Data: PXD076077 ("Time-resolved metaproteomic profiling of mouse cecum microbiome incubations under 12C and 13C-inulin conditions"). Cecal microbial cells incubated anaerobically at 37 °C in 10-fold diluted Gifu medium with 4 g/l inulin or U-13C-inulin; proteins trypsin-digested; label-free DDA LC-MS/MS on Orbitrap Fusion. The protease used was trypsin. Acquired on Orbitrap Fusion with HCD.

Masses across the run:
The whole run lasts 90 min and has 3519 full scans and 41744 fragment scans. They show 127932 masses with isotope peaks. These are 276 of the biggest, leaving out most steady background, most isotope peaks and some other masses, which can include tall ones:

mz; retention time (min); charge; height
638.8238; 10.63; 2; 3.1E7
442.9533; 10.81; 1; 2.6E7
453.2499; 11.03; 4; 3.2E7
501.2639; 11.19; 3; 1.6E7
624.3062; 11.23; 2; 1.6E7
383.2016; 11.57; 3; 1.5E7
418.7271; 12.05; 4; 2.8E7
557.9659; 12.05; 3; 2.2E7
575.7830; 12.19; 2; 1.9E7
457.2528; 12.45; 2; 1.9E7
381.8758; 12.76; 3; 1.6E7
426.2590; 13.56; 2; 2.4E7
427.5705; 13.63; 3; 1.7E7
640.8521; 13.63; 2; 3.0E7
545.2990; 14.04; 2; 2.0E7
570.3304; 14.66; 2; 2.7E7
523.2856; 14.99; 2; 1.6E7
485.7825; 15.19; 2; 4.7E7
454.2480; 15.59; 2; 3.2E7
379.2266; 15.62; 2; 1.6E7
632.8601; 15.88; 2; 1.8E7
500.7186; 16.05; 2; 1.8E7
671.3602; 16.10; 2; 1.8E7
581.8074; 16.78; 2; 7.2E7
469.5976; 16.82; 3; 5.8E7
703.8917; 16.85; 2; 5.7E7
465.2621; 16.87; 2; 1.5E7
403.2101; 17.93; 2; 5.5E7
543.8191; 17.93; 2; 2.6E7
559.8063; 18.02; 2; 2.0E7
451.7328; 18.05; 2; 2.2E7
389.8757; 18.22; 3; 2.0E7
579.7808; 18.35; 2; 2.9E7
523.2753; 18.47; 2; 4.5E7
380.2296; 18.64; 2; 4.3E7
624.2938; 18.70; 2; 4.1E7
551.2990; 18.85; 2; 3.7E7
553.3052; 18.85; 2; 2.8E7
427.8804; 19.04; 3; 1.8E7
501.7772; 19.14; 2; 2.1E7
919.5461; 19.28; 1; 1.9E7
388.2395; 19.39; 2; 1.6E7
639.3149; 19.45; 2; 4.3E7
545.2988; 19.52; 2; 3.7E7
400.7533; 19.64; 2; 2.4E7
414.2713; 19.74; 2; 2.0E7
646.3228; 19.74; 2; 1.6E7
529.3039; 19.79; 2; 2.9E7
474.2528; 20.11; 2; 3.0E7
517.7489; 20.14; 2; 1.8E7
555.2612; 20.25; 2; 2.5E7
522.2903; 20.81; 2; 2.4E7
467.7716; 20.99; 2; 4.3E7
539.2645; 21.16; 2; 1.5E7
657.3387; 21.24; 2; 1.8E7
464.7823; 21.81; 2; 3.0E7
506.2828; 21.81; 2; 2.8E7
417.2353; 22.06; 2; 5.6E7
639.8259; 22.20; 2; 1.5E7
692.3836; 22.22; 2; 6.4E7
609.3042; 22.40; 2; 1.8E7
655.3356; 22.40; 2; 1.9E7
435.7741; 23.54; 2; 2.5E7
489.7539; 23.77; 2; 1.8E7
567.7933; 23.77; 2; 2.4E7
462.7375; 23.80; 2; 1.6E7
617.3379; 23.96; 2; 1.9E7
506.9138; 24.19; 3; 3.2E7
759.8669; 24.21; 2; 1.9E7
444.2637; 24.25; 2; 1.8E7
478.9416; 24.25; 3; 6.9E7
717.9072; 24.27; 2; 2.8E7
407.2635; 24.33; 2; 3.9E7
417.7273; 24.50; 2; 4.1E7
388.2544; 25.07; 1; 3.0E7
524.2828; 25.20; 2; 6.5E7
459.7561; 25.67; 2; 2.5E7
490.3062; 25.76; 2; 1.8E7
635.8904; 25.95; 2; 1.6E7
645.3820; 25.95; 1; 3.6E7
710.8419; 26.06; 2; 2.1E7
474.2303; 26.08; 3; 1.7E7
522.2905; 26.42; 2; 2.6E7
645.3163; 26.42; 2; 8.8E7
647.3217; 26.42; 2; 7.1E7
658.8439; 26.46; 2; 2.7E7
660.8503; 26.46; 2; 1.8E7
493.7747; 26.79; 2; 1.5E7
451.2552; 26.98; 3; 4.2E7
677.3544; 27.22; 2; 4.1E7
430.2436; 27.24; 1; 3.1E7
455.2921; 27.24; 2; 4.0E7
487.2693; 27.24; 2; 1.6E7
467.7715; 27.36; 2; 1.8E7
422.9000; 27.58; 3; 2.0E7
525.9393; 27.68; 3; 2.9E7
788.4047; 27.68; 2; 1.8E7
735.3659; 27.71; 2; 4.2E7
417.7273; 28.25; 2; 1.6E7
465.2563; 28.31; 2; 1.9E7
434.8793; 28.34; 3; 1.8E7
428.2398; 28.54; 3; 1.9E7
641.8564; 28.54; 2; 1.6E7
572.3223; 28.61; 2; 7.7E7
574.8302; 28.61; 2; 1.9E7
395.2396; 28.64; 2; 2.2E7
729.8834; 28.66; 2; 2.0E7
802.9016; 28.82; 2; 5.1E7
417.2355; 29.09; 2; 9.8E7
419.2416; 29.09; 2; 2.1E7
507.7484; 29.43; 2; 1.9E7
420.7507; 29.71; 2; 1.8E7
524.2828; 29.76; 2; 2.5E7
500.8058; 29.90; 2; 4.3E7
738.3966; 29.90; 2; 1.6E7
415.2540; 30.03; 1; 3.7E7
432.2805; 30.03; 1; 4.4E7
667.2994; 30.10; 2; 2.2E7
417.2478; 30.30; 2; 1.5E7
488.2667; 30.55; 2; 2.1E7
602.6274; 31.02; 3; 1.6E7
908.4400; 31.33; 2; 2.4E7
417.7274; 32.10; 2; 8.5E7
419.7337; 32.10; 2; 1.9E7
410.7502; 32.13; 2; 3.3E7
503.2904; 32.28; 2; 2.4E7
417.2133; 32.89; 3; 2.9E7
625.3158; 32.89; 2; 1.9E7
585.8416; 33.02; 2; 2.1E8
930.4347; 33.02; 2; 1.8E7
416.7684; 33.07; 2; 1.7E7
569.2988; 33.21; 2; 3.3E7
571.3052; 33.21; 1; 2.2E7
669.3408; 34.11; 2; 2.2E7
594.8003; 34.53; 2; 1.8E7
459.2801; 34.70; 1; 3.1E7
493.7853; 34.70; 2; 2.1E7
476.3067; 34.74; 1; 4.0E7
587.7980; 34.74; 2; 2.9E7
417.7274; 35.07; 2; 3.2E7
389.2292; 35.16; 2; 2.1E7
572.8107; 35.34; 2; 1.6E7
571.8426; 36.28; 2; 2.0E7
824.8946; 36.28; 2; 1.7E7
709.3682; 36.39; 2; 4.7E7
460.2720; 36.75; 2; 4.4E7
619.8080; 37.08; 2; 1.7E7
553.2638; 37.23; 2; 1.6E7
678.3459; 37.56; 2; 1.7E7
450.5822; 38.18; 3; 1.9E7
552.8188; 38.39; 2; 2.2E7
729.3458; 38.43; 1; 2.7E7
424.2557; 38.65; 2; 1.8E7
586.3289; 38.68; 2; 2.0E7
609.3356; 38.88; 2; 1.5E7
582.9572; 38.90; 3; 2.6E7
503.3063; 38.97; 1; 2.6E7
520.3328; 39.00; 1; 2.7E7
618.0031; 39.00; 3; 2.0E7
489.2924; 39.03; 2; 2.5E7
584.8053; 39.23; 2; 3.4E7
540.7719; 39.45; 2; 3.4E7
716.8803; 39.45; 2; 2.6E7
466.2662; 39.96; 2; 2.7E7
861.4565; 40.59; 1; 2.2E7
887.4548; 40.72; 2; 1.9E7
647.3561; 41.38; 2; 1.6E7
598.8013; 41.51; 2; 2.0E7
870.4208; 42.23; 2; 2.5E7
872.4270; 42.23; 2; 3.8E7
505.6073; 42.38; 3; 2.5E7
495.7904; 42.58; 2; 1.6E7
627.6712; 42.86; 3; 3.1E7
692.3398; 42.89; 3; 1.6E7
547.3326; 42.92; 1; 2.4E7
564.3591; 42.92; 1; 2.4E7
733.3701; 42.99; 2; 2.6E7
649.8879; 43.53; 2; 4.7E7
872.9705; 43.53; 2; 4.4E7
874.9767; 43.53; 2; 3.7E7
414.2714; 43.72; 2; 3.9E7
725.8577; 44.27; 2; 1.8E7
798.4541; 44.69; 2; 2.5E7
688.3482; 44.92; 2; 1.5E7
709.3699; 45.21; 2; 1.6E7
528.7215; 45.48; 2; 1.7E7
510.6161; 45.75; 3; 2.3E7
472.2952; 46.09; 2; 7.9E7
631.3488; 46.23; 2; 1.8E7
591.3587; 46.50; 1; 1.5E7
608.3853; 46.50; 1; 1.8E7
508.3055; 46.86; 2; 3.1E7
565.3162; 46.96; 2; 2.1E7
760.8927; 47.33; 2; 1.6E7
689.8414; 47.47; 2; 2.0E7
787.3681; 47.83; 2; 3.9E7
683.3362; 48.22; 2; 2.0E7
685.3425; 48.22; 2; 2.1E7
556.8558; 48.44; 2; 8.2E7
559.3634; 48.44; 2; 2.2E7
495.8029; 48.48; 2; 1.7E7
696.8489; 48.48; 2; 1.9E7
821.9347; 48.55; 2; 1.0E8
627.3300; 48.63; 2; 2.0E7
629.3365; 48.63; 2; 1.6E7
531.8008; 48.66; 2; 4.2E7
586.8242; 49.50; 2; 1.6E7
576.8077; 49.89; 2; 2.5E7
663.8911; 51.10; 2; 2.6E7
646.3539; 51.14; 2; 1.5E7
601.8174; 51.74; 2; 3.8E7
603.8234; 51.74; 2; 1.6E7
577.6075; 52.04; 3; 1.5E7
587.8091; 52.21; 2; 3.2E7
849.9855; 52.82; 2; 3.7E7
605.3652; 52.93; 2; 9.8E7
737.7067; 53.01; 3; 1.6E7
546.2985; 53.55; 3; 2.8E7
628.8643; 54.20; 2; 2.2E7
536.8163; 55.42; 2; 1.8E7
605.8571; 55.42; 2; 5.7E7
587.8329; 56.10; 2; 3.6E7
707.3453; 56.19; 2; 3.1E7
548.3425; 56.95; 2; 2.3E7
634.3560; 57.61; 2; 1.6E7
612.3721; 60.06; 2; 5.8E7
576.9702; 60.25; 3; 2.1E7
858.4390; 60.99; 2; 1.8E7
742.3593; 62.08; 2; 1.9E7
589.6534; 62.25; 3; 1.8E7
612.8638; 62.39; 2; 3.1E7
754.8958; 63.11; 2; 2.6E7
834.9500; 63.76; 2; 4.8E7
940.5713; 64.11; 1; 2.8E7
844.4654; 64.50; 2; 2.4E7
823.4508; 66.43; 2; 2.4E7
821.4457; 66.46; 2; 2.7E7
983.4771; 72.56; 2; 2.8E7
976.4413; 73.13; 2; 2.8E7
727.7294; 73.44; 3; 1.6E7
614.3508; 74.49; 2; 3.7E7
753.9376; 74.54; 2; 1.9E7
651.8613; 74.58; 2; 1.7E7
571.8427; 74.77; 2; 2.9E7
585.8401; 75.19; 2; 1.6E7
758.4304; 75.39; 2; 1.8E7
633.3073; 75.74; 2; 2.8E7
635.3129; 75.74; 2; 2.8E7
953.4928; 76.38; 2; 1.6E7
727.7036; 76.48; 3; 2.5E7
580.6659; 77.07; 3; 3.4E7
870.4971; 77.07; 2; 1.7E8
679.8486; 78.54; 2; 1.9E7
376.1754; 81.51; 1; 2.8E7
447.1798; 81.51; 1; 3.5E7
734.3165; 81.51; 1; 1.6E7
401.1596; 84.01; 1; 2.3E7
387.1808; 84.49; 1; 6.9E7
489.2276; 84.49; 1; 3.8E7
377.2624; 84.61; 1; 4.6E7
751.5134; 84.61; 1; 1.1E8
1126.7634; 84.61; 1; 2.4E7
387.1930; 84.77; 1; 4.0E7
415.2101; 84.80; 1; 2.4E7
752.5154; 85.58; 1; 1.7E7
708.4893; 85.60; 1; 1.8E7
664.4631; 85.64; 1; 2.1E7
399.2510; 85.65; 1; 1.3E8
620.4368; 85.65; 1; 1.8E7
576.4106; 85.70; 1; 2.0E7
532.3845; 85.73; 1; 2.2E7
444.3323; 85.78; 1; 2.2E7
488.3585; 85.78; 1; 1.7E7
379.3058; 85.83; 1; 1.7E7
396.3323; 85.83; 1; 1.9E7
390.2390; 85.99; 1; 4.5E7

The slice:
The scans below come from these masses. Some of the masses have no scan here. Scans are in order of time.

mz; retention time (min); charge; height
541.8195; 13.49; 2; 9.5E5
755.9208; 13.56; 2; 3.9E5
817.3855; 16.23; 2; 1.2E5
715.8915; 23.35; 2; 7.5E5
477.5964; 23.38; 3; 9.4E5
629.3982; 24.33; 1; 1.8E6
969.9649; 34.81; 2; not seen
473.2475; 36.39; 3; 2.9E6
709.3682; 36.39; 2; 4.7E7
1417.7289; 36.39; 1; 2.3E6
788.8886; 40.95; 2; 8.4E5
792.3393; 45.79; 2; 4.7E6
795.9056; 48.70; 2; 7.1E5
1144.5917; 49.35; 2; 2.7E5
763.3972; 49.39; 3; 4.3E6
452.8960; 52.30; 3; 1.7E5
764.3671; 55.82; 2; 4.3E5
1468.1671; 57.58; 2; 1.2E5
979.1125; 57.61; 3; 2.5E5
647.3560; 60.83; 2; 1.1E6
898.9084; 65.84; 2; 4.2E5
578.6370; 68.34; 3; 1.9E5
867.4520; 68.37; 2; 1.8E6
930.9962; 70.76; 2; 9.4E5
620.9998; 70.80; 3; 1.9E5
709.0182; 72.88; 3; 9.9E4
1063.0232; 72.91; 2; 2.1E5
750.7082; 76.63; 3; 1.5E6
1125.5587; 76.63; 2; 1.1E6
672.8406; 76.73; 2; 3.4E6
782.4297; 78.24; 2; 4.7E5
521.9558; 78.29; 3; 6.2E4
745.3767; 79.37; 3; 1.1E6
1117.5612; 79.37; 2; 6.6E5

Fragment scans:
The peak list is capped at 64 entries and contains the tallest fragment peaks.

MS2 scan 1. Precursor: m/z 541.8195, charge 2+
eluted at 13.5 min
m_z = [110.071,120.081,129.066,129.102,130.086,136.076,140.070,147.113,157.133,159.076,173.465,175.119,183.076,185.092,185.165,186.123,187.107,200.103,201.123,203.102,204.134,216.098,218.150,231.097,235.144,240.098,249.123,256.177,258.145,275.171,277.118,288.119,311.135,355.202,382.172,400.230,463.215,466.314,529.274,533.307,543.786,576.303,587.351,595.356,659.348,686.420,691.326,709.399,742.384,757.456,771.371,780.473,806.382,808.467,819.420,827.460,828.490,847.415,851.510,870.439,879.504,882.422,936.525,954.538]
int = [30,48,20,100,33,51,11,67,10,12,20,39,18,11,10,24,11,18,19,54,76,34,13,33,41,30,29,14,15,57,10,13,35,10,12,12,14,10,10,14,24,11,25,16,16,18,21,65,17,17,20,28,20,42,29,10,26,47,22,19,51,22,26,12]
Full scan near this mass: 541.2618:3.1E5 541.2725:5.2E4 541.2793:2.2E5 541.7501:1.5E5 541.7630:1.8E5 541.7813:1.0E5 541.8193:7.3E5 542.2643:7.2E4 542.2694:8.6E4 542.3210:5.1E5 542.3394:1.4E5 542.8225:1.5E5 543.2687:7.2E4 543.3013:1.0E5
Matched peaks: 147.113 = y1 +K; 204.134 = y2 +G; 275.171 = y3 +A; 827.460 = y8; 256.177 = b2 +RV; 466.314 = b4 +PL; 595.356 = b5 +E; 709.399 = b6 +N; 355.202 = b6^2; 808.467 = b7 +V; 879.504 = b8 +A; 936.525 = b9 +G; 129.102 = y1-H2O; 130.086 = y1-NH3; 186.123 = y2-H2O; 187.107 = y2-NH3; 258.145 = y3-NH3; 780.473 = a7; 851.510 = a8; 533.307 = parent-NH3^2
Top hit: RVPLENVAGK
Confidence: very strong, 99%

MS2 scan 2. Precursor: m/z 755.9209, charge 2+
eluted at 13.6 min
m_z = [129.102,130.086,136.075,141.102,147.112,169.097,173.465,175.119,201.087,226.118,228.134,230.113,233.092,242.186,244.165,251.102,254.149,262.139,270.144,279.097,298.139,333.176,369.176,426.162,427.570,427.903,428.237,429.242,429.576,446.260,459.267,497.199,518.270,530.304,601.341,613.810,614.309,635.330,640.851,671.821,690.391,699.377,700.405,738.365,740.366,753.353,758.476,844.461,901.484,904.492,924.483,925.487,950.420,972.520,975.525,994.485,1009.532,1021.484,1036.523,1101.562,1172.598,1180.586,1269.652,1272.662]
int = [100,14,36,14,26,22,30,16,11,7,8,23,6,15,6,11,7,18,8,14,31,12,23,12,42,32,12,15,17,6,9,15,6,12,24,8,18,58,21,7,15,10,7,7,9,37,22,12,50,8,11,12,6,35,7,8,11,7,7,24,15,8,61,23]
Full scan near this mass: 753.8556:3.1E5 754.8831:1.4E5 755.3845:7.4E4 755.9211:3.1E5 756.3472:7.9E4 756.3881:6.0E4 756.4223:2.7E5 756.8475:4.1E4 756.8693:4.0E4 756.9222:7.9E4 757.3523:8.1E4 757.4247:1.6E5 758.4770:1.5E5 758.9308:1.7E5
Matched peaks: 175.119 = y1 +R; 459.267 = y5; 530.304 = y6 +A; 601.341 = y7 +A; 700.405 = y8 +V; 844.461 = y10 +SG; 901.484 = y11 +G; 972.520 = y12 +A; 1101.562 = y13 +E; 1172.598 = y14 +A; 1269.652 = y15 +P; 635.330 = y15^2; 699.377 = y16^2 +K; 242.186 = b2 +LK; 228.134 = internal GVA; 298.139 = internal PAE; 369.176 = internal PAEA
Top hit: LKPAEAGSGVAAGGAVR
Confidence: very strong, 99%

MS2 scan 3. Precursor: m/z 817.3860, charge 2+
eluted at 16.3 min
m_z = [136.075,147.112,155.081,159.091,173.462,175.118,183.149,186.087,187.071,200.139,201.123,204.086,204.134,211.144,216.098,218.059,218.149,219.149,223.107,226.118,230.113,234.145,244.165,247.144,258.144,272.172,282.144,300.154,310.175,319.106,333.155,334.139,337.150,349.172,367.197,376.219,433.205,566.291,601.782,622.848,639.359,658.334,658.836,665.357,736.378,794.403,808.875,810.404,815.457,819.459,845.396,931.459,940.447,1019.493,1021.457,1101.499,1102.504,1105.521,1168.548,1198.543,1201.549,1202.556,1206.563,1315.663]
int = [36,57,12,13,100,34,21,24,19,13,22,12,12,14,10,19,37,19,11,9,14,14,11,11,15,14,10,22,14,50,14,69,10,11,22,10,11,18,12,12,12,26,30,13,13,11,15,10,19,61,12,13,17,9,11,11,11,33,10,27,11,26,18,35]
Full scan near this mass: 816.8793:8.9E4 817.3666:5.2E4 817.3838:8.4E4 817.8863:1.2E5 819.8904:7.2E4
Matched peaks: 147.112 = y1 +K; 310.175 = y2 +Y; 367.197 = y3 +G; 566.291 = y5 +AQ; 665.357 = y6 +V; 794.403 = y7 +E; 931.459 = y8 +H; 1105.521 = y10 +SS; 1315.663 = y12 +PL; 658.334 = y12^2; 218.059 = b2 +C(+57.02)G; 319.106 = b3 +T; 808.875 = parent-NH3^2; 282.144 = internal EVA-H2O; 300.154 = internal EVA; 136.075 = imm. Y; 658.836 = y12^2 iso1
Top hit: C(+57.02)GTPLSSHEVAQGYK
Confidence: very strong, 99%

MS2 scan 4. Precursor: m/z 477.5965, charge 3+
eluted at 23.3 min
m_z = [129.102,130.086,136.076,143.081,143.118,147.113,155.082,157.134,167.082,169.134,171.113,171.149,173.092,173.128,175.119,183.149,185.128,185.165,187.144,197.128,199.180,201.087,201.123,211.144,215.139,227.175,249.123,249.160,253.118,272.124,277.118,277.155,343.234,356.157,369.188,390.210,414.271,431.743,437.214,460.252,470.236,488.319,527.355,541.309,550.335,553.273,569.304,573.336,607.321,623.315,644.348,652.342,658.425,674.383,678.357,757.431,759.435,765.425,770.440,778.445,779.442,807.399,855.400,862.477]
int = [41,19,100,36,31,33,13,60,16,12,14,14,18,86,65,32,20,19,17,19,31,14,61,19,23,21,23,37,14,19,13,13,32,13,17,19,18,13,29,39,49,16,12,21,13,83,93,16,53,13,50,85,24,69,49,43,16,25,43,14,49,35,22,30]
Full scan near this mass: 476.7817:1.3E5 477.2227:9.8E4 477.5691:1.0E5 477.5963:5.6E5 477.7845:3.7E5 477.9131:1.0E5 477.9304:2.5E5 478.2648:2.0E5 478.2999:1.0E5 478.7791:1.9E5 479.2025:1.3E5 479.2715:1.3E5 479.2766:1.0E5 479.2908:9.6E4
Matched peaks: 175.119 = y1 +R; 390.210 = y3 +QS; 553.273 = y4 +Y; 652.342 = y5 +V; 765.425 = y6 +L; 862.477 = y7 +P; 431.743 = y7^2; 369.188 = b3 +RPD; 470.236 = b4 +T; 569.304 = b5 +V; 779.442 = b7 +PL; 541.309 = a5; 136.076 = imm. Y
Top hit: RPDTVPLVYQSR
Confidence: very strong, 99%

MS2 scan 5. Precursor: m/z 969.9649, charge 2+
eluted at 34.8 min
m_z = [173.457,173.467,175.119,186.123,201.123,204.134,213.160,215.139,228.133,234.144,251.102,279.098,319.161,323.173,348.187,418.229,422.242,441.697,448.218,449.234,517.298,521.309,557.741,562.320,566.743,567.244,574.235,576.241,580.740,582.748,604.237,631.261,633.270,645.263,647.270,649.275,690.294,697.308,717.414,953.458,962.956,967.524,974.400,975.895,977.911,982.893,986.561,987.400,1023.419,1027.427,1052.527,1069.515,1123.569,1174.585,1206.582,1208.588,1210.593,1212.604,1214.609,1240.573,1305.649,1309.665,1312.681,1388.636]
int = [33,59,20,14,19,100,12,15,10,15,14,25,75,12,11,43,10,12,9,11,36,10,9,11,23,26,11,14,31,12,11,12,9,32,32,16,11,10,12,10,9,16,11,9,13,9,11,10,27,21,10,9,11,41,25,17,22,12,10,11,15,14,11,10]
Matched peaks: 234.144 = y2 +SK; 348.187 = y3 +N; 449.234 = y4 +T; 562.320 = y5 +L; 1069.515 = y9; 1240.573 = y11 +NG; 213.160 = b2 +VL
Top hit: VLSDHFNGTQYDLTNSK
Confidence: strong, 90%

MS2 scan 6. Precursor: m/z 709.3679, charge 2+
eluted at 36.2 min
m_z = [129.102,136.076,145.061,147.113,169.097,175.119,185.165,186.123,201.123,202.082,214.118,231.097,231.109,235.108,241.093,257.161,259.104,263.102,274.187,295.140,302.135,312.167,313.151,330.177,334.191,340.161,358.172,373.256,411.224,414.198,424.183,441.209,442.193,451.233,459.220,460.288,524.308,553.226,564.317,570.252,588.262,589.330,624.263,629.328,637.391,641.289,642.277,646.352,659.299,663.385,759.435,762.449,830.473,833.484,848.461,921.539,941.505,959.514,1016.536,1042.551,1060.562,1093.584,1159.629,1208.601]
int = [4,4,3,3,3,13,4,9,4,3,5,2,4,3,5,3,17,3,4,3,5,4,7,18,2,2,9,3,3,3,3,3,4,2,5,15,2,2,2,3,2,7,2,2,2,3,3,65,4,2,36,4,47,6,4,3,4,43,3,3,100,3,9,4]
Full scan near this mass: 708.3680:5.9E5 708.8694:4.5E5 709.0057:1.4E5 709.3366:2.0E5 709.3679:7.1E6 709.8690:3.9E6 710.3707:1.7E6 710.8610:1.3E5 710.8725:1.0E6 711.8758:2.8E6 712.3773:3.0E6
Matched peaks: 175.119 = y1 +R; 274.187 = y2 +V; 373.256 = y3 +V; 460.288 = y4 +S; 589.330 = y5 +E; 646.352 = y6 +G; 759.435 = y7 +I; 830.473 = y8 +A; 959.514 = y9 +E; 1060.562 = y10 +T; 1159.629 = y11 +V; 145.061 = b2 +GS; 259.104 = b3 +N; 358.172 = b4 +V; 459.220 = b5 +T; 588.262 = b6 +E; 659.299 = b7 +A; 257.161 = y2-NH3; 629.328 = y6-NH3; 941.505 = y9-H2O; 1042.551 = y10-H2O; 241.093 = b3-H2O; 340.161 = b4-H2O; 441.209 = b5-H2O; 442.193 = b5-NH3; 570.252 = b6-H2O; 641.289 = b7-H2O; 642.277 = b7-NH3; 231.109 = a3; 330.177 = a4; 186.123 = internal NV-CO; 201.123 = internal VT; 202.082 = internal SN; 214.118 = internal NV; 231.097 = internal TE; 302.135 = internal TEA
Top hit: GSNVTEAIGESVVR
Confidence: very strong, 99%

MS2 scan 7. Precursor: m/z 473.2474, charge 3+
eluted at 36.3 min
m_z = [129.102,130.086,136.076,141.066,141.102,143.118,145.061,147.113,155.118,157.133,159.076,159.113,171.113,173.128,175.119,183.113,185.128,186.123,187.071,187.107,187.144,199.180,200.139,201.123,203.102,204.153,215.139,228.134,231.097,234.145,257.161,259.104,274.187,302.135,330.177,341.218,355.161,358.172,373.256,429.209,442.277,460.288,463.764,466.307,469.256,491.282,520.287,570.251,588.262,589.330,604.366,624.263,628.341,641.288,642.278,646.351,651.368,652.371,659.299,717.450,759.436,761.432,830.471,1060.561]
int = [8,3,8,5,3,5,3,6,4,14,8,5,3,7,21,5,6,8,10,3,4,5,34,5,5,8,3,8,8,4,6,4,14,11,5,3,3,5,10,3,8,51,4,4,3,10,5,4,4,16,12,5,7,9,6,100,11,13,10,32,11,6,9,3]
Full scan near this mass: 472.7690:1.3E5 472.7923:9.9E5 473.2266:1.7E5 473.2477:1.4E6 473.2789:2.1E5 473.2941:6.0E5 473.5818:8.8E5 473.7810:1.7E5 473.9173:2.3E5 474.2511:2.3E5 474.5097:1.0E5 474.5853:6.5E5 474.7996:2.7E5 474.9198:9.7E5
Same neutral mass as scan 6, at another charge and at about the same time. The peaks in common include scan 6's y2, y3, y4, y5, y6, y7, y8 and y10.
Matched peaks: 175.119 = y1 +R; 274.187 = y2 +V; 373.256 = y3 +V; 460.288 = y4 +S; 589.330 = y5 +E; 646.351 = y6 +G; 759.436 = y7 +I; 830.471 = y8 +A; 1060.561 = y10 +TE; 145.061 = b2 +GS; 259.104 = b3 +N; 358.172 = b4 +V; 588.262 = b6 +TE; 659.299 = b7 +A; 257.161 = y2-NH3; 442.277 = y4-H2O; 628.341 = y6-H2O; 570.251 = b6-H2O; 641.288 = b7-H2O; 642.278 = b7-NH3; 330.177 = a4; 143.118 = internal IG-CO; 157.133 = internal AI-CO; 159.076 = internal GE-CO; 159.113 = internal SV-CO; 171.113 = internal IG; 173.128 = internal VT-CO; 183.113 = internal VT-H2O; 185.128 = internal AI; 187.071 = internal GE; 187.107 = internal SV; 201.123 = internal VT; 203.102 = internal TE-CO; 231.097 = internal TE; 302.135 = internal TEA
Top hit: GSNVTEAIGESVVR
Confidence: very strong, 99%

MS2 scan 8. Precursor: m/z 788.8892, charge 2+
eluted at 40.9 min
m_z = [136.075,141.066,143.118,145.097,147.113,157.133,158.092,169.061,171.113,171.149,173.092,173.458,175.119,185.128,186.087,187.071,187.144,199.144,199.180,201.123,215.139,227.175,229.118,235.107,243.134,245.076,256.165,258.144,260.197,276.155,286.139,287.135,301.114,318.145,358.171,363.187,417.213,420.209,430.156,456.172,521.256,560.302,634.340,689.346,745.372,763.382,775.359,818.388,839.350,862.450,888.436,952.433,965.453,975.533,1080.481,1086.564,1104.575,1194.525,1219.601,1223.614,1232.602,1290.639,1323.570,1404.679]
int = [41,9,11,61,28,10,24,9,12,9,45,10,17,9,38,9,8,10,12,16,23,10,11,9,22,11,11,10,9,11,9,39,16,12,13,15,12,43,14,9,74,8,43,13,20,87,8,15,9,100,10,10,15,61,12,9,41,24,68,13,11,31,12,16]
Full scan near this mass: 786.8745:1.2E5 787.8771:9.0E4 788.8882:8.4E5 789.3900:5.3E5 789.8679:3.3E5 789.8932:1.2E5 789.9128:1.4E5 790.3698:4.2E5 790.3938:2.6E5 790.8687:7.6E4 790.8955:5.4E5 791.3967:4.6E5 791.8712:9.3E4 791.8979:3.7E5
Matched peaks: 147.113 = y1 +K; 276.155 = y2 +E; 363.187 = y3 +S; 420.209 = y4 +G; 521.256 = y5 +T; 634.340 = y6 +I; 763.382 = y7 +E; 862.450 = y8 +V; 975.533 = y9 +L; 1104.575 = y10 +E; 1219.601 = y11 +D; 1290.639 = y12 +A; 1404.679 = y13 +N; 173.092 = b2 +TA; 287.135 = b3 +N; 358.171 = b4 +A; 258.144 = y2-H2O; 745.372 = y7-H2O; 1086.564 = y10-H2O; 456.172 = b5-NH3; 145.097 = a2; 158.092 = internal AN-CO; 186.087 = internal AN; 187.071 = internal AD; 187.144 = internal IT-CO; 201.123 = internal VE-CO; 215.139 = internal IT; 229.118 = internal VE; 243.134 = internal EL; 245.076 = internal DE; 301.114 = internal NAD; 430.156 = internal NADE
Top hit: TANADELVEITGSEK
Confidence: very strong, 99%

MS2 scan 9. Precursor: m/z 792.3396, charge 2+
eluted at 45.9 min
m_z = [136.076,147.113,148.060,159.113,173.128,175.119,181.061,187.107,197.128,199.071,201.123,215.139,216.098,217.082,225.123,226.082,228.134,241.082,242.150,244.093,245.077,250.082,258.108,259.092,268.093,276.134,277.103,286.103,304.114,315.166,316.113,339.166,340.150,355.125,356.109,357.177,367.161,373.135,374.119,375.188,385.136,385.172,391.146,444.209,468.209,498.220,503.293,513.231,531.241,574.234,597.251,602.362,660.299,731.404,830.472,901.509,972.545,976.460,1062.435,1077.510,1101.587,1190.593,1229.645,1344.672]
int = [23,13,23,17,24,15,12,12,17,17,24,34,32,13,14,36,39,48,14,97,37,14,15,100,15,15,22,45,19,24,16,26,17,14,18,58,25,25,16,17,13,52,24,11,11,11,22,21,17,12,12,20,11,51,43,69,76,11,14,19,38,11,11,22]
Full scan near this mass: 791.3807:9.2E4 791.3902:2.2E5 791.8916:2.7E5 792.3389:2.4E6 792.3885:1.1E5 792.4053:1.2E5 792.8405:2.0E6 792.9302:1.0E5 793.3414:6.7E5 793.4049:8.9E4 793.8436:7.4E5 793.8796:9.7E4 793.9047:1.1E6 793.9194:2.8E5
Matched peaks: 148.060 = y1 +E; 277.103 = y2 +E; 391.146 = y3 +N; 217.082 = b2 +ES; 304.114 = b3 +S; 531.241 = b5 +VQ; 259.092 = y2-H2O; 373.135 = y3-H2O; 374.119 = y3-NH3; 574.234 = y5-NH3; 199.071 = b2-H2O; 286.103 = b3-H2O; 385.172 = b4-H2O; 513.231 = b5-H2O; 660.299 = b6-H2O; 1062.435 = b10-H2O; 315.166 = internal SVQ; 316.113 = internal DEA; 339.166 = internal LNE-H2O; 357.177 = internal LNE; 444.209 = internal SLNE
Top hit: ESSVQFDEASLNEE
Confidence: strong, 90%

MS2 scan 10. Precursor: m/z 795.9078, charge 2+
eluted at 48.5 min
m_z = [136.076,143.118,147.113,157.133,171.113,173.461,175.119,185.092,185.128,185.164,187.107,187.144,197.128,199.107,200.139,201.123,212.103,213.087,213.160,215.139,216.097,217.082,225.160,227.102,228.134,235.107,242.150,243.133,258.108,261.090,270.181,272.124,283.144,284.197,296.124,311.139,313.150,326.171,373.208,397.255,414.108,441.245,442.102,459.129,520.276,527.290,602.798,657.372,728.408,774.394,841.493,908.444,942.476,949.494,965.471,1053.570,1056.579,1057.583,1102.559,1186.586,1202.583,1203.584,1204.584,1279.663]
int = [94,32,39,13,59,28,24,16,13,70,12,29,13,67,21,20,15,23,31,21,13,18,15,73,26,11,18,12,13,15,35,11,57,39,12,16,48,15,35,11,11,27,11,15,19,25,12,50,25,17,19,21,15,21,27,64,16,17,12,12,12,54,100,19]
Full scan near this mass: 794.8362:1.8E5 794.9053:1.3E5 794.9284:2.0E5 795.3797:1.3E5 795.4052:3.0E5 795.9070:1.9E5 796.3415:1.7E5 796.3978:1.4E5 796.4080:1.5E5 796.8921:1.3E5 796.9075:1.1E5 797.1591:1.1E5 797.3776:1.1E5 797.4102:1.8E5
Matched peaks: 147.113 = y1 +K; 397.255 = y3 +HI; 657.372 = y5 +PY; 728.408 = y6 +A; 841.493 = y7 +I; 1053.570 = y9 +PD; 527.290 = y9^2; 1279.663 = y11 +PE; 311.139 = b2 +YF; 283.144 = a2; 326.171 = internal PDI; 136.076 = imm. Y
Top hit: YFPEPDIAPYHIK at M+1
Confidence: very strong, 99%

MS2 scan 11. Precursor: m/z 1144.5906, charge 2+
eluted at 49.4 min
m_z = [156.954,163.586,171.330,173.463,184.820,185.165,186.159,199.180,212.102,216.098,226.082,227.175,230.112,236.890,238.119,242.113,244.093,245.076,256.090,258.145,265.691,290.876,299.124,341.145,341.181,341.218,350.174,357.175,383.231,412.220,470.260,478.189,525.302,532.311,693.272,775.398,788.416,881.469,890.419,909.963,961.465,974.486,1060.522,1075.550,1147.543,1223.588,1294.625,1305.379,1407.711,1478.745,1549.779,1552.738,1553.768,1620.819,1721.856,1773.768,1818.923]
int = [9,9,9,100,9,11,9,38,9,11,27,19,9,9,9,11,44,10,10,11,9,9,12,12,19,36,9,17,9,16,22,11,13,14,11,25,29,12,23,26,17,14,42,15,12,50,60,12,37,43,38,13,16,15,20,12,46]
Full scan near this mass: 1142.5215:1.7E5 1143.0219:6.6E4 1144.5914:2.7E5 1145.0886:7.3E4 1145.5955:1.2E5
Matched peaks: 532.311 = y4; 775.398 = y6 +NE; 890.419 = y7 +D; 1060.522 = y9 +GL; 1223.588 = y10 +Y; 1294.625 = y11 +A; 1407.711 = y12 +L; 1478.745 = y13 +A; 1549.779 = y14 +A; 1620.819 = y15 +A; 1721.856 = y16 +T; 1818.923 = y17 +P; 909.963 = y17^2; 974.486 = y18^2 +E; 227.175 = b2 +II; 341.218 = b3 +N; 470.260 = b4 +E; 881.469 = b9; 258.145 = y2-NH3; 199.180 = a2; 216.098 = internal NE-CO; 226.082 = internal NE-H2O; 244.093 = internal NE; 341.145 = internal NEP; 341.181 = internal PTAA; 357.175 = internal INE; 412.220 = internal PTAAA; 525.302 = internal PTAAAL
Top hit: IINEPTAAALAYGLDNEKEQK
Confidence: very strong, 99%

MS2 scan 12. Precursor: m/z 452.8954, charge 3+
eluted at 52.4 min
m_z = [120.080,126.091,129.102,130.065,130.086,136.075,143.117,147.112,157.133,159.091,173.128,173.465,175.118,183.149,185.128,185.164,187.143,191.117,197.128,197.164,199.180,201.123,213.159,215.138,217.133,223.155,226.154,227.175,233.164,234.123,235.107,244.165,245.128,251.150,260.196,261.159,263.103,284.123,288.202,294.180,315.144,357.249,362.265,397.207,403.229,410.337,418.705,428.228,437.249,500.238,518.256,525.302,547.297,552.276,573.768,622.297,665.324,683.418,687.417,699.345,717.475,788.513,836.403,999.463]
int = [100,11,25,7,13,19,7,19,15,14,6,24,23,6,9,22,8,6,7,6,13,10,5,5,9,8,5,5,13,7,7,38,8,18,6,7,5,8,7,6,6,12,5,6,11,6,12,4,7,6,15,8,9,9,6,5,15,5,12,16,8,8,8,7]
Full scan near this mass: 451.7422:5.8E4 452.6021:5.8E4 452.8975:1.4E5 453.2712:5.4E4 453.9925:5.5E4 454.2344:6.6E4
Matched peaks: 175.118 = y1 +R; 437.249 = y3 +VY; 552.276 = y4 +D; 699.345 = y5 +F; 836.403 = y6 +H; 418.705 = y6^2; 999.463 = y7 +Y; 500.238 = y7^2; 573.768 = y8^2 +F; 622.297 = y9^2 +P; 183.149 = a2; 120.080 = imm. F; 136.075 = imm. Y
Top hit: LPFYHFDVYR
Confidence: very strong, 99%

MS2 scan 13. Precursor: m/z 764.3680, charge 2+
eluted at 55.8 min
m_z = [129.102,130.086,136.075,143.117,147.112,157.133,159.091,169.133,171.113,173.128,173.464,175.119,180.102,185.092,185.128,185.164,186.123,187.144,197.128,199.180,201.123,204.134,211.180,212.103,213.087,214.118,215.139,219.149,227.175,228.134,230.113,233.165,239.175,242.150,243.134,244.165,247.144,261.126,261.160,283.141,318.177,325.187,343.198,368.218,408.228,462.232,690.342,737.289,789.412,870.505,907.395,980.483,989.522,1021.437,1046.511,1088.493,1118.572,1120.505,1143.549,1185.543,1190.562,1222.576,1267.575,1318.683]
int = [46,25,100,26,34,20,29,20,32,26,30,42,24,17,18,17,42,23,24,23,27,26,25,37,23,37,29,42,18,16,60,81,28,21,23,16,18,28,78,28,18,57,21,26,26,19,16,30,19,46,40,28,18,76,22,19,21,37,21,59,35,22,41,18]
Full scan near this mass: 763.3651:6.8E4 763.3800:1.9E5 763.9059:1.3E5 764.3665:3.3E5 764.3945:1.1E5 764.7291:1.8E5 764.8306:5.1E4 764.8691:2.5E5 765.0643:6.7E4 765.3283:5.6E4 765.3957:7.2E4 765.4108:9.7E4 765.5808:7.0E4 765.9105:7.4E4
Matched peaks: 175.119 = y1 +R; 462.232 = y4 +ESA; 737.289 = y6 +C(+57.02)D; 907.395 = y8 +GL; 1021.437 = y9 +N; 1120.505 = y10 +V; 1267.575 = y11 +F; 261.160 = b2 +IF; 408.228 = b3 +F; 233.165 = a2
Top hit: IFFVNGLC(+57.02)DESAR
Confidence: very strong, 99%

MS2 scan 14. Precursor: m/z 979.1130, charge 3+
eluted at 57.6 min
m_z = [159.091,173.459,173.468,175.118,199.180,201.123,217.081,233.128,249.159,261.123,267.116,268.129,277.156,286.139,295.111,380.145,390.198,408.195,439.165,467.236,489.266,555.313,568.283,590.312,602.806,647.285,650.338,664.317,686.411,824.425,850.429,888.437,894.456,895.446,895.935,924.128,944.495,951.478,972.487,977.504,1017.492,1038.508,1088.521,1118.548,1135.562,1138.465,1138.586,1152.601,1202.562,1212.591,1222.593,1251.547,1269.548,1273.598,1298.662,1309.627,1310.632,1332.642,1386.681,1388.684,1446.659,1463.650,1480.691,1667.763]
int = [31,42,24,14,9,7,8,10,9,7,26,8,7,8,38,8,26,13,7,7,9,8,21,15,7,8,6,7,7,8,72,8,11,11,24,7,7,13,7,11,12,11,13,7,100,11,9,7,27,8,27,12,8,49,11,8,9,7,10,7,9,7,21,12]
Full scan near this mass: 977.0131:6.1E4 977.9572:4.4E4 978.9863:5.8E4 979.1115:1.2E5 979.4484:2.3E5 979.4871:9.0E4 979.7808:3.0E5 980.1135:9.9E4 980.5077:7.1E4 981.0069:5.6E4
Matched peaks: 390.198 = y3 +NEK; 489.266 = y4 +V; 590.312 = y5 +T; 850.429 = y7 +PY; 951.478 = y8 +T; 1038.508 = y9 +S; 1135.562 = y10 +P; 568.283 = y10^2; 1222.593 = y11 +S; 1309.627 = y12 +S; 1480.691 = y14 +GN; 295.111 = b2 +MY; 408.195 = b3 +I; 664.317 = b6 +ANA; 1269.548 = b12; 467.236 = y8-H2O^2; 1463.650 = y14-NH3; 647.285 = b6-NH3; 1138.465 = b11-H2O; 1251.547 = b12-H2O; 267.116 = a2; 201.123 = internal SI; 233.128 = internal PY-CO; 249.159 = internal YI-CO; 261.123 = internal PY; 268.129 = internal PST-H2O; 277.156 = internal YI; 286.139 = internal PST; 159.091 = imm. W; 1310.632 = y12 iso1
Top hit: MYIANATGC(+57.02)SSIWGNSSPSTPYTVNEK
Confidence: very strong, 99%

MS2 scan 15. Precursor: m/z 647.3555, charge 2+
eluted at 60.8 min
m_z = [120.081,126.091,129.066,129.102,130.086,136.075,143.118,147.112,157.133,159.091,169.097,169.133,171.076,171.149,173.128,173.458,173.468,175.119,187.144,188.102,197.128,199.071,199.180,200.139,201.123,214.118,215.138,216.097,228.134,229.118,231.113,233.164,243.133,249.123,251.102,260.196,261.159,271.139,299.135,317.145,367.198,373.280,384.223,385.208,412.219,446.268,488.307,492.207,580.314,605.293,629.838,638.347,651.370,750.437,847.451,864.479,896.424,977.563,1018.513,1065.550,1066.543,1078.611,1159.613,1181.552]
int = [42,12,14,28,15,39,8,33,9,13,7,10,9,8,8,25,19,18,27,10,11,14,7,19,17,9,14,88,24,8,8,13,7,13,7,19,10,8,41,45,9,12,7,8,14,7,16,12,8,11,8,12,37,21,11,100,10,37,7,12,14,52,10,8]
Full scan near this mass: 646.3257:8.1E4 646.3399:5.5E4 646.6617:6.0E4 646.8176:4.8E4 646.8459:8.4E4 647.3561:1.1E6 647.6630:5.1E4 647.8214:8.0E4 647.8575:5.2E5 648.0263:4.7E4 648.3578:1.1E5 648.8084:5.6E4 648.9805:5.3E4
Matched peaks: 147.112 = y1 +K; 260.196 = y2 +L; 373.280 = y3 +I; 488.307 = y4 +D; 651.370 = y5 +Y; 750.437 = y6 +V; 864.479 = y7 +N; 977.563 = y8 +I; 1078.611 = y9 +T; 216.097 = b2 +TN; 317.145 = b3 +T; 129.102 = y1-H2O; 130.086 = y1-NH3; 847.451 = y7-NH3; 199.071 = b2-NH3; 299.135 = b3-H2O; 412.219 = b4-H2O; 188.102 = a2; 638.347 = parent-H2O^2; 187.144 = internal TI-CO; 197.128 = internal TI-H2O; 200.139 = internal IN-CO; 201.123 = internal DI-CO; 214.118 = internal NV; 215.138 = internal TI; 228.134 = internal IN; 229.118 = internal DI; 492.207 = internal NVYD; 136.075 = imm. Y
Top hit: TNTINVYDILK
Confidence: very strong, 99%

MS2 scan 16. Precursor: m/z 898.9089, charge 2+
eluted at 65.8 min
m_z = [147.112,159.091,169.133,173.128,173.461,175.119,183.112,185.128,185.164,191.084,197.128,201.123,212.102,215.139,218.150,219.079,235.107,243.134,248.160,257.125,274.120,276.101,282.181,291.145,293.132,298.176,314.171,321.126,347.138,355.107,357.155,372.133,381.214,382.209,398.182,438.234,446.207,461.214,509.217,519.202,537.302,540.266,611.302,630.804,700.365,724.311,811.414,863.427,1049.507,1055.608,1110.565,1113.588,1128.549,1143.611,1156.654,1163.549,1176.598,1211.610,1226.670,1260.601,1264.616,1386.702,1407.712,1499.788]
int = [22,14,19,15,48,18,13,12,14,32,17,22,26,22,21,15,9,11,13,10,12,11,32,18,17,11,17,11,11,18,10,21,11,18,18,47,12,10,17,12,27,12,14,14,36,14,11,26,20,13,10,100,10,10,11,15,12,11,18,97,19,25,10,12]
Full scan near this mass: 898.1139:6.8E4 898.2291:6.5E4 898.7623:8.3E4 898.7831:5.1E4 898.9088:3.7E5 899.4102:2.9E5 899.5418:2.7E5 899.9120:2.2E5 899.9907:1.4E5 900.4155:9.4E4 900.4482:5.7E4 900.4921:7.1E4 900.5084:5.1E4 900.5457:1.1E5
Matched peaks: 147.112 = y1 +K; 218.150 = y2 +A; 381.214 = y3 +Y; 438.234 = y4 +G; 537.302 = y5 +V; 700.365 = y6 +Y; 863.427 = y7 +Y; 1049.507 = y8 +W; 1163.549 = y9 +N; 1260.601 = y10 +P; 630.804 = y10^2; 219.079 = b2 +SM; 276.101 = b3 +G; 201.123 = y2-NH3; 372.133 = b5-H2O; 519.202 = b6-H2O; 191.084 = a2; 398.182 = internal PNW; 724.311 = internal PNWYY; 159.091 = imm. W
Top hit: SMGGGFPNWYYVGYAK
Confidence: very strong, 99%

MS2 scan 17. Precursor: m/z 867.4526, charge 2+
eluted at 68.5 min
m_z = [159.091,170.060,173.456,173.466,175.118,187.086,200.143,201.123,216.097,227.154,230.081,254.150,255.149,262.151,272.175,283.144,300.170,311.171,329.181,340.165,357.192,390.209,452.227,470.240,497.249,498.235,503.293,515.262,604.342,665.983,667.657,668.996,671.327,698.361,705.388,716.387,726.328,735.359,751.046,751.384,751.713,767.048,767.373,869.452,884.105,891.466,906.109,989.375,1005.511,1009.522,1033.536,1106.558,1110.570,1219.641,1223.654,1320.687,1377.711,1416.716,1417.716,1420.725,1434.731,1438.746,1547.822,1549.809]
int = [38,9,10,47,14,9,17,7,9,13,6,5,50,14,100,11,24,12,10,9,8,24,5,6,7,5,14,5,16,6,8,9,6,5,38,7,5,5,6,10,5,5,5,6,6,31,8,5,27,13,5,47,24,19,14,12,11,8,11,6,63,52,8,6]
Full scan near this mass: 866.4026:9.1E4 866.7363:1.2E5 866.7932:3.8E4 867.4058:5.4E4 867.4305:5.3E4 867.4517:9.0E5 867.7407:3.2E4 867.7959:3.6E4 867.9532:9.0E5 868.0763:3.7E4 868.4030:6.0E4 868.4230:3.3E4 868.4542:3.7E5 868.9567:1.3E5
Matched peaks: 175.118 = y1 +R; 262.151 = y2 +S; 390.209 = y3 +Q; 503.293 = y4 +I; 604.342 = y5 +T; 705.388 = y6 +T; 891.466 = y7 +W; 1005.511 = y8 +N; 1106.558 = y9 +T; 1219.641 = y10 +L; 1320.687 = y11 +T; 1377.711 = y12 +G; 1434.731 = y13 +G; 1547.822 = y14 +L; 300.170 = b2 +WL; 357.192 = b3 +G; 515.262 = b5 +GT; 1416.716 = y13-H2O; 1417.716 = y13-NH3; 497.249 = b5-H2O; 272.175 = a2; 216.097 = internal TN; 311.171 = internal LTN-H2O; 329.181 = internal LTN; 159.091 = imm. W
Top hit: WLGGTLTNWTTIQSR
Confidence: very strong, 99%

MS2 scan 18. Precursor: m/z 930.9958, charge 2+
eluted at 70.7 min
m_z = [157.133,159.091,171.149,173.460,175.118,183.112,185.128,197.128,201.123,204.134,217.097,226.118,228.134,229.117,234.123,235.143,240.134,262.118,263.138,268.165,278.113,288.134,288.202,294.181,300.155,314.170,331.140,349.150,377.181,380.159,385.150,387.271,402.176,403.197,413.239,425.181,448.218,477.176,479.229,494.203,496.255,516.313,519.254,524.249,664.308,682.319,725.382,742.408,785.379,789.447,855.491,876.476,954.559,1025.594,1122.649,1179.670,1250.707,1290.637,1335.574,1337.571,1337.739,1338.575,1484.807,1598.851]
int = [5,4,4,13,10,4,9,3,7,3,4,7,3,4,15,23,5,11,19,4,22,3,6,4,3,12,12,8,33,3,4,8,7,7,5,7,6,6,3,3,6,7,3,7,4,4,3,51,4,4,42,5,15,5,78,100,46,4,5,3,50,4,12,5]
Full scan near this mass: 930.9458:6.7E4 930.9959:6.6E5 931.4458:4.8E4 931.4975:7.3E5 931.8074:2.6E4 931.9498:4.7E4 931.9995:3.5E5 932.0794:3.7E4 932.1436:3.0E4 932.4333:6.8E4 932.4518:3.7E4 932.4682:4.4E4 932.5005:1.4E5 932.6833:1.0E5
Matched peaks: 175.118 = y1 +R; 288.202 = y2 +L; 387.271 = y3 +V; 516.313 = y4 +E; 742.408 = y6 +PE; 855.491 = y7 +L; 954.559 = y8 +V; 1025.594 = y9 +A; 1122.649 = y10 +P; 1179.670 = y11 +G; 1250.707 = y12 +A; 1337.739 = y13 +S; 1484.807 = y14 +F; 1598.851 = y15 +N; 263.138 = b2 +VY; 377.181 = b3 +N; 524.249 = b4 +F; 682.319 = b6 +SA; 725.382 = y6-NH3; 664.308 = b6-H2O; 235.143 = a2; 496.255 = a4; 201.123 = internal EV-CO; 226.118 = internal AGP; 229.117 = internal EV; 234.123 = internal NF-CO; 262.118 = internal NF; 268.165 = internal PAV; 278.113 = internal YN; 331.140 = internal NFS-H2O; 349.150 = internal NFS; 425.181 = internal YNF
Top hit: VYNFSAGPAVLPEEVLR
Confidence: very strong, 99%

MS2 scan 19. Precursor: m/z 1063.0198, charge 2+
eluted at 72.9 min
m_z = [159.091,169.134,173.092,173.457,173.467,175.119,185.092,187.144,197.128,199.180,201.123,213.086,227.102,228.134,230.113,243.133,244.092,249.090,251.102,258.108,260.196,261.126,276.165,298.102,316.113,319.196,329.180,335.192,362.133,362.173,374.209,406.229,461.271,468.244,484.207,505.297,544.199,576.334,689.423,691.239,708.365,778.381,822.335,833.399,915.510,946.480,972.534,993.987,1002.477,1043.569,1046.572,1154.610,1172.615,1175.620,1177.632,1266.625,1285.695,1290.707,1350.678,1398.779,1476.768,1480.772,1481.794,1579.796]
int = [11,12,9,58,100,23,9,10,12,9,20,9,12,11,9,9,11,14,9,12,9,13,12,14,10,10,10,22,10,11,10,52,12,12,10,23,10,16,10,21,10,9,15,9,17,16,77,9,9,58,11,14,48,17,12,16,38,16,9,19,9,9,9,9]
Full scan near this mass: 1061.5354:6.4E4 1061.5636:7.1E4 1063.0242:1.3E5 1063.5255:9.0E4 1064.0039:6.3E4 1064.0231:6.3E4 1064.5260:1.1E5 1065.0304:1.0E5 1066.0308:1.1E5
Matched peaks: 335.192 = y3 +STK; 406.229 = y4 +A; 505.297 = y5 +V; 576.334 = y6 +A; 689.423 = y7 +I; 915.510 = y9 +PE; 972.534 = y10 +G; 1043.569 = y11 +A; 1172.615 = y12 +E; 1285.695 = y13 +L; 1398.779 = y14 +L; 316.113 = b3 +EAD; 1154.610 = y12-H2O; 298.102 = b3-H2O; 822.335 = b7-H2O; 173.092 = a2; 258.108 = internal EAG; 329.180 = internal AVAS; 362.173 = internal TM(+15.99)L; 374.209 = internal M(+15.99)LL
Top hit: EADYTM(+15.99)LLEAGPEIAVASTK
Confidence: very strong, 99%

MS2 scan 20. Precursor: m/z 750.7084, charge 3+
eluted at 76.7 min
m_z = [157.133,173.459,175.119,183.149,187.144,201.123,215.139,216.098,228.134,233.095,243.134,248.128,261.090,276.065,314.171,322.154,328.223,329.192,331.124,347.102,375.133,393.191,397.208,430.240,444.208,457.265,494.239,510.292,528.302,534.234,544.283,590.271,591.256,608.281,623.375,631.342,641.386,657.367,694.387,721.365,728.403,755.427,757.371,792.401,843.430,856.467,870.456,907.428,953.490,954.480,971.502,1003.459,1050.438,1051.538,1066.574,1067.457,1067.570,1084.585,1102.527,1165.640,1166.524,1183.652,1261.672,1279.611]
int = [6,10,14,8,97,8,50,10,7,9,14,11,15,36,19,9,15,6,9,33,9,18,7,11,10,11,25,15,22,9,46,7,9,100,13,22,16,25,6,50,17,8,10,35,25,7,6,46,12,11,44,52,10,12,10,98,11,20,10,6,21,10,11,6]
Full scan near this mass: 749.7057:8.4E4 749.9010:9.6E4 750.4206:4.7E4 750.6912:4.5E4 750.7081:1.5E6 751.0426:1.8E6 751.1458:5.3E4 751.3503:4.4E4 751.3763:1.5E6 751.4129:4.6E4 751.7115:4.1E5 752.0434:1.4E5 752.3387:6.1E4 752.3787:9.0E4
Matched peaks: 175.119 = y1 +R; 322.154 = y2 +M(+15.99); 393.191 = y3 +A; 494.239 = y4 +T; 608.281 = y5 +N; 721.365 = y6 +I; 792.401 = y7 +A; 907.428 = y8 +D; 1067.457 = y9 +C(+57.02); 534.234 = y9^2; 1166.524 = y10 +V; 1279.611 = y11 +L; 215.139 = b2 +TI; 328.223 = b3 +L; 457.265 = b4 +E; 528.302 = b5 +A; 641.386 = b6 +L; 755.427 = b7 +N; 971.502 = b9 +TD; 1084.585 = b10 +L; 1183.652 = b11 +V; 329.192 = y3-CH4SO; 430.240 = y4-CH4SO; 544.283 = y5-CH4SO; 590.271 = y5-H2O; 591.256 = y5-NH3; 657.367 = y6-CH4SO; 728.403 = y7-CH4SO; 843.430 = y8-CH4SO; 1003.459 = y9-CH4SO; 1050.438 = y9-NH3; 1102.527 = y10-CH4SO; 510.292 = b5-H2O; 623.375 = b6-H2O; 953.490 = b9-H2O; 954.480 = b9-NH3; 1066.574 = b10-H2O; 1165.640 = b11-H2O; 187.144 = a2; 216.098 = internal NT; 228.134 = internal LN; 243.134 = internal LE; 276.065 = internal C(+57.02)D; 314.171 = internal LEA; 331.124 = internal NTD; 347.102 = internal C(+57.02)DA; 375.133 = internal VC(+57.02)D; 444.208 = internal LNTD; 1067.570 = b10-H2O iso1
Top hit: TILEALNTDLVC(+57.02)DAINTAM(+15.99)R
Confidence: very strong, 99%

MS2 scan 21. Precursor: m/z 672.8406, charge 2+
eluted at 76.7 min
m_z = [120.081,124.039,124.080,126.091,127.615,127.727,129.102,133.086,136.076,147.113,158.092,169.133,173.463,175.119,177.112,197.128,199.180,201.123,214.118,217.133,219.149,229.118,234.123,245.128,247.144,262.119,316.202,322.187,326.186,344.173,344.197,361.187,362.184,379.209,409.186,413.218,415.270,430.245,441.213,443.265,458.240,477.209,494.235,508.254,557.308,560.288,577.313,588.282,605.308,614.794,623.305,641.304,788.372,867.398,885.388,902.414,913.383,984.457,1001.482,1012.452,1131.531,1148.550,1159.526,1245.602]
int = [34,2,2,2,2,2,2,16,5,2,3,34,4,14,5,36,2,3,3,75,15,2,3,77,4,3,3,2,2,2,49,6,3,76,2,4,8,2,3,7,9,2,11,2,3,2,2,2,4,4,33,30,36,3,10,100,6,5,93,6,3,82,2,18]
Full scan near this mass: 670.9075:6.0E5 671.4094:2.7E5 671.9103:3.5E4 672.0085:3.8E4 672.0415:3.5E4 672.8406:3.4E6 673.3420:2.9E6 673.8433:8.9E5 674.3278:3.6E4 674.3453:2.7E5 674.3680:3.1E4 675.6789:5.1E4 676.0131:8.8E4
Matched peaks: 175.119 = y1 +R; 322.187 = y2 +F; 379.209 = y3 +G; 494.235 = y4 +D; 641.304 = y5 +F; 788.372 = y6 +F; 902.414 = y7 +N; 1001.482 = y8 +V; 1148.550 = y9 +F; 1245.602 = y10 +P; 623.305 = y10^2; 197.128 = b2 +VP; 344.197 = b3 +F; 443.265 = b4 +V; 557.308 = b5 +N; 158.092 = y1-NH3; 362.184 = y3-NH3; 477.209 = y4-NH3; 885.388 = y7-NH3; 984.457 = y8-NH3; 1131.531 = y9-NH3; 614.794 = y10-NH3^2; 326.186 = b3-H2O; 169.133 = a2; 316.202 = a3; 415.270 = a4; 214.118 = internal VN; 217.133 = internal PF-CO; 219.149 = internal FV-CO; 234.123 = internal NF-CO; 245.128 = internal PF; 247.144 = internal FV; 262.119 = internal NF; 361.187 = internal FVN; 409.186 = internal NFF; 458.240 = internal PFVN; 508.254 = internal FVNF; 605.308 = internal PFVNF; 120.081 = imm. F
Top hit: VPFVNFFDGFR
Confidence: very strong, 99%

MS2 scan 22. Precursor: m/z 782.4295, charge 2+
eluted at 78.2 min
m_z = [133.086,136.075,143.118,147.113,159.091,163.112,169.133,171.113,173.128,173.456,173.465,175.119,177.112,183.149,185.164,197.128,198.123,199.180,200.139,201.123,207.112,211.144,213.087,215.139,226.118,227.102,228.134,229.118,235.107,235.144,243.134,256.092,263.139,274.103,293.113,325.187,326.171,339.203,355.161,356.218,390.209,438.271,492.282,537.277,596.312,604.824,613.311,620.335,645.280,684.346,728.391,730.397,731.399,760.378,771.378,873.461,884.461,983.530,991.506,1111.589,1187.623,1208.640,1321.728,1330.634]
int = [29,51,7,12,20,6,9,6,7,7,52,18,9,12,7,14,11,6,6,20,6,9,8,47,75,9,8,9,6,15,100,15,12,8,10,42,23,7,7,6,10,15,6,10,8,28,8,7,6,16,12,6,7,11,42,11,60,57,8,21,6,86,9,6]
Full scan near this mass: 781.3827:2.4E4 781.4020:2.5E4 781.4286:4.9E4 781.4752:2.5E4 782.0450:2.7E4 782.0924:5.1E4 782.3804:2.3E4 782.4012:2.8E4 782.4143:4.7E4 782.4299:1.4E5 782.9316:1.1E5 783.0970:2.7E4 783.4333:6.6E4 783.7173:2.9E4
Matched peaks: 175.119 = y1 +R; 390.209 = y4 +GGT; 537.277 = y5 +F; 684.346 = y6 +F; 771.378 = y7 +S; 884.461 = y8 +L; 983.530 = y9 +V; 1111.589 = y10 +Q; 1208.640 = y11 +P; 604.824 = y11^2; 1321.728 = y12 +L; 243.134 = b2 +IE; 356.218 = b3 +L; 596.312 = y11-NH3^2; 215.139 = a2; 173.128 = internal LS-CO; 183.149 = internal LP-CO; 198.123 = internal PQ-CO; 200.139 = internal QV-CO; 201.123 = internal LS; 207.112 = internal SF-CO; 211.144 = internal LP; 226.118 = internal PQ; 228.134 = internal QV; 235.107 = internal SF; 325.187 = internal PQV; 339.203 = internal LPQ; 438.271 = internal LPQV
Top hit: IELPQVLSFFGGTR
Confidence: very strong, 99%

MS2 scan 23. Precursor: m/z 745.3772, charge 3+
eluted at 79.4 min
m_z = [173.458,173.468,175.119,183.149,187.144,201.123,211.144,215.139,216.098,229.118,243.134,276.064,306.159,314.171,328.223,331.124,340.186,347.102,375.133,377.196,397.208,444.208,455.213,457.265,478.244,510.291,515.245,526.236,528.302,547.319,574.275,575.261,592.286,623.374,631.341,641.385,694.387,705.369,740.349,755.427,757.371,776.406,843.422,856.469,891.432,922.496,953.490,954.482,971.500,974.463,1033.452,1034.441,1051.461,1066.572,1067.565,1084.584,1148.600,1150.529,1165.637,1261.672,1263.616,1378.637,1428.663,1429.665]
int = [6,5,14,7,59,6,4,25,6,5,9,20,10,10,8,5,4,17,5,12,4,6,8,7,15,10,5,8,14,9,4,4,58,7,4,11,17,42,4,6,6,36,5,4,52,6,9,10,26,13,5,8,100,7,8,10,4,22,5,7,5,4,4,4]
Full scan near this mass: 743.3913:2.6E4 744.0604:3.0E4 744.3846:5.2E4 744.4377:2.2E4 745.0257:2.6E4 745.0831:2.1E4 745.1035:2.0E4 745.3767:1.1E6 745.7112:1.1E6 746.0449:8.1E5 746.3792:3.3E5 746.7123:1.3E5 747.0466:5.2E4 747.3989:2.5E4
Compared with scan 20, this peptide measures about 15.99 Da lighter. The peaks in common include that scan's b3, b4, b5, b6, b7, b9, b10 and y1. Shifted by that mass: that scan's y2 to 306.159, y3 to 377.196, y4 to 478.244, y5 to 592.286, y6 to 705.369.
Matched peaks: 175.119 = y1 +R; 306.159 = y2 +M; 377.196 = y3 +A; 478.244 = y4 +T; 592.286 = y5 +N; 705.369 = y6 +I; 776.406 = y7 +A; 891.432 = y8 +D; 1051.461 = y9 +C(+57.02); 526.236 = y9^2; 1150.529 = y10 +V; 1263.616 = y11 +L; 1378.637 = y12 +D; 740.349 = y13^2 +T; 215.139 = b2 +TI; 328.223 = b3 +L; 457.265 = b4 +E; 528.302 = b5 +A; 641.385 = b6 +L; 755.427 = b7 +N; 856.469 = b8 +T; 971.500 = b9 +D; 1084.584 = b10 +L; 574.275 = y5-H2O; 575.261 = y5-NH3; 1033.452 = y9-H2O; 1034.441 = y9-NH3; 510.291 = b5-H2O; 623.374 = b6-H2O; 953.490 = b9-H2O; 954.482 = b9-NH3; 1066.572 = b10-H2O; 1067.565 = b10-NH3; 1165.637 = b11-H2O; 187.144 = a2; 201.123 = internal DL-CO; 216.098 = internal NT; 229.118 = internal DL; 243.134 = internal LE; 276.064 = internal C(+57.02)D; 314.171 = internal LEA; 331.124 = internal NTD; 347.102 = internal C(+57.02)DA; 375.133 = internal VC(+57.02)D; 444.208 = internal LNTD
Top hit: TILEALNTDLVC(+57.02)DAINTAMR
Confidence: very strong, 99%

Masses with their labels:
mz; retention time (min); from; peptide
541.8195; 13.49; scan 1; RVPLENVAGK
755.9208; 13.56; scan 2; LKPAEAGSGVAAGGAVR
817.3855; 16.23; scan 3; C(+57.02)GTPLSSHEVAQGYK
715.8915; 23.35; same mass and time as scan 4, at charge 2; RPDTVPLVYQSR
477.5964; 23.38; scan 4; RPDTVPLVYQSR
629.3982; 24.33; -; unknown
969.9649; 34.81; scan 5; VLSDHFNGTQYDLTNSK
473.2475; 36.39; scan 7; GSNVTEAIGESVVR
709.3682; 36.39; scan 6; GSNVTEAIGESVVR
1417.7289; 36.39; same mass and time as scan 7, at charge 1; GSNVTEAIGESVVR
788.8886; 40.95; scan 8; TANADELVEITGSEK
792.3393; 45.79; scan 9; ESSVQFDEASLNEE
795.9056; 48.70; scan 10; YFPEPDIAPYHIK at M+1
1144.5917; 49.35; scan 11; IINEPTAAALAYGLDNEKEQK
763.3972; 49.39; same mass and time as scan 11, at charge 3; IINEPTAAALAYGLDNEKEQK
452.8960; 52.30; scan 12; LPFYHFDVYR
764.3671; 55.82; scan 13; IFFVNGLC(+57.02)DESAR
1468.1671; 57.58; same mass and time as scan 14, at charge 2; MYIANATGC(+57.02)SSIWGNSSPSTPYTVNEK
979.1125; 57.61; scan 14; MYIANATGC(+57.02)SSIWGNSSPSTPYTVNEK
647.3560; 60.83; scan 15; TNTINVYDILK
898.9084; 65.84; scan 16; SMGGGFPNWYYVGYAK
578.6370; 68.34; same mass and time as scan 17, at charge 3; WLGGTLTNWTTIQSR
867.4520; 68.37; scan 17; WLGGTLTNWTTIQSR
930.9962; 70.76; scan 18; VYNFSAGPAVLPEEVLR
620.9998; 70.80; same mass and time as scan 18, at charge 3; VYNFSAGPAVLPEEVLR
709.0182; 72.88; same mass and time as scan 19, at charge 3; EADYTM(+15.99)LLEAGPEIAVASTK
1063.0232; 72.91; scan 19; EADYTM(+15.99)LLEAGPEIAVASTK
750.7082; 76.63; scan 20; TILEALNTDLVC(+57.02)DAINTAM(+15.99)R
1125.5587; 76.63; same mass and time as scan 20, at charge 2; TILEALNTDLVC(+57.02)DAINTAM(+15.99)R
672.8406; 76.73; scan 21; VPFVNFFDGFR
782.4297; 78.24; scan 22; IELPQVLSFFGGTR
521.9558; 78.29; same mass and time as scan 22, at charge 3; IELPQVLSFFGGTR
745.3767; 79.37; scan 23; TILEALNTDLVC(+57.02)DAINTAMR
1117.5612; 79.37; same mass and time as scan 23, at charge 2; TILEALNTDLVC(+57.02)DAINTAMR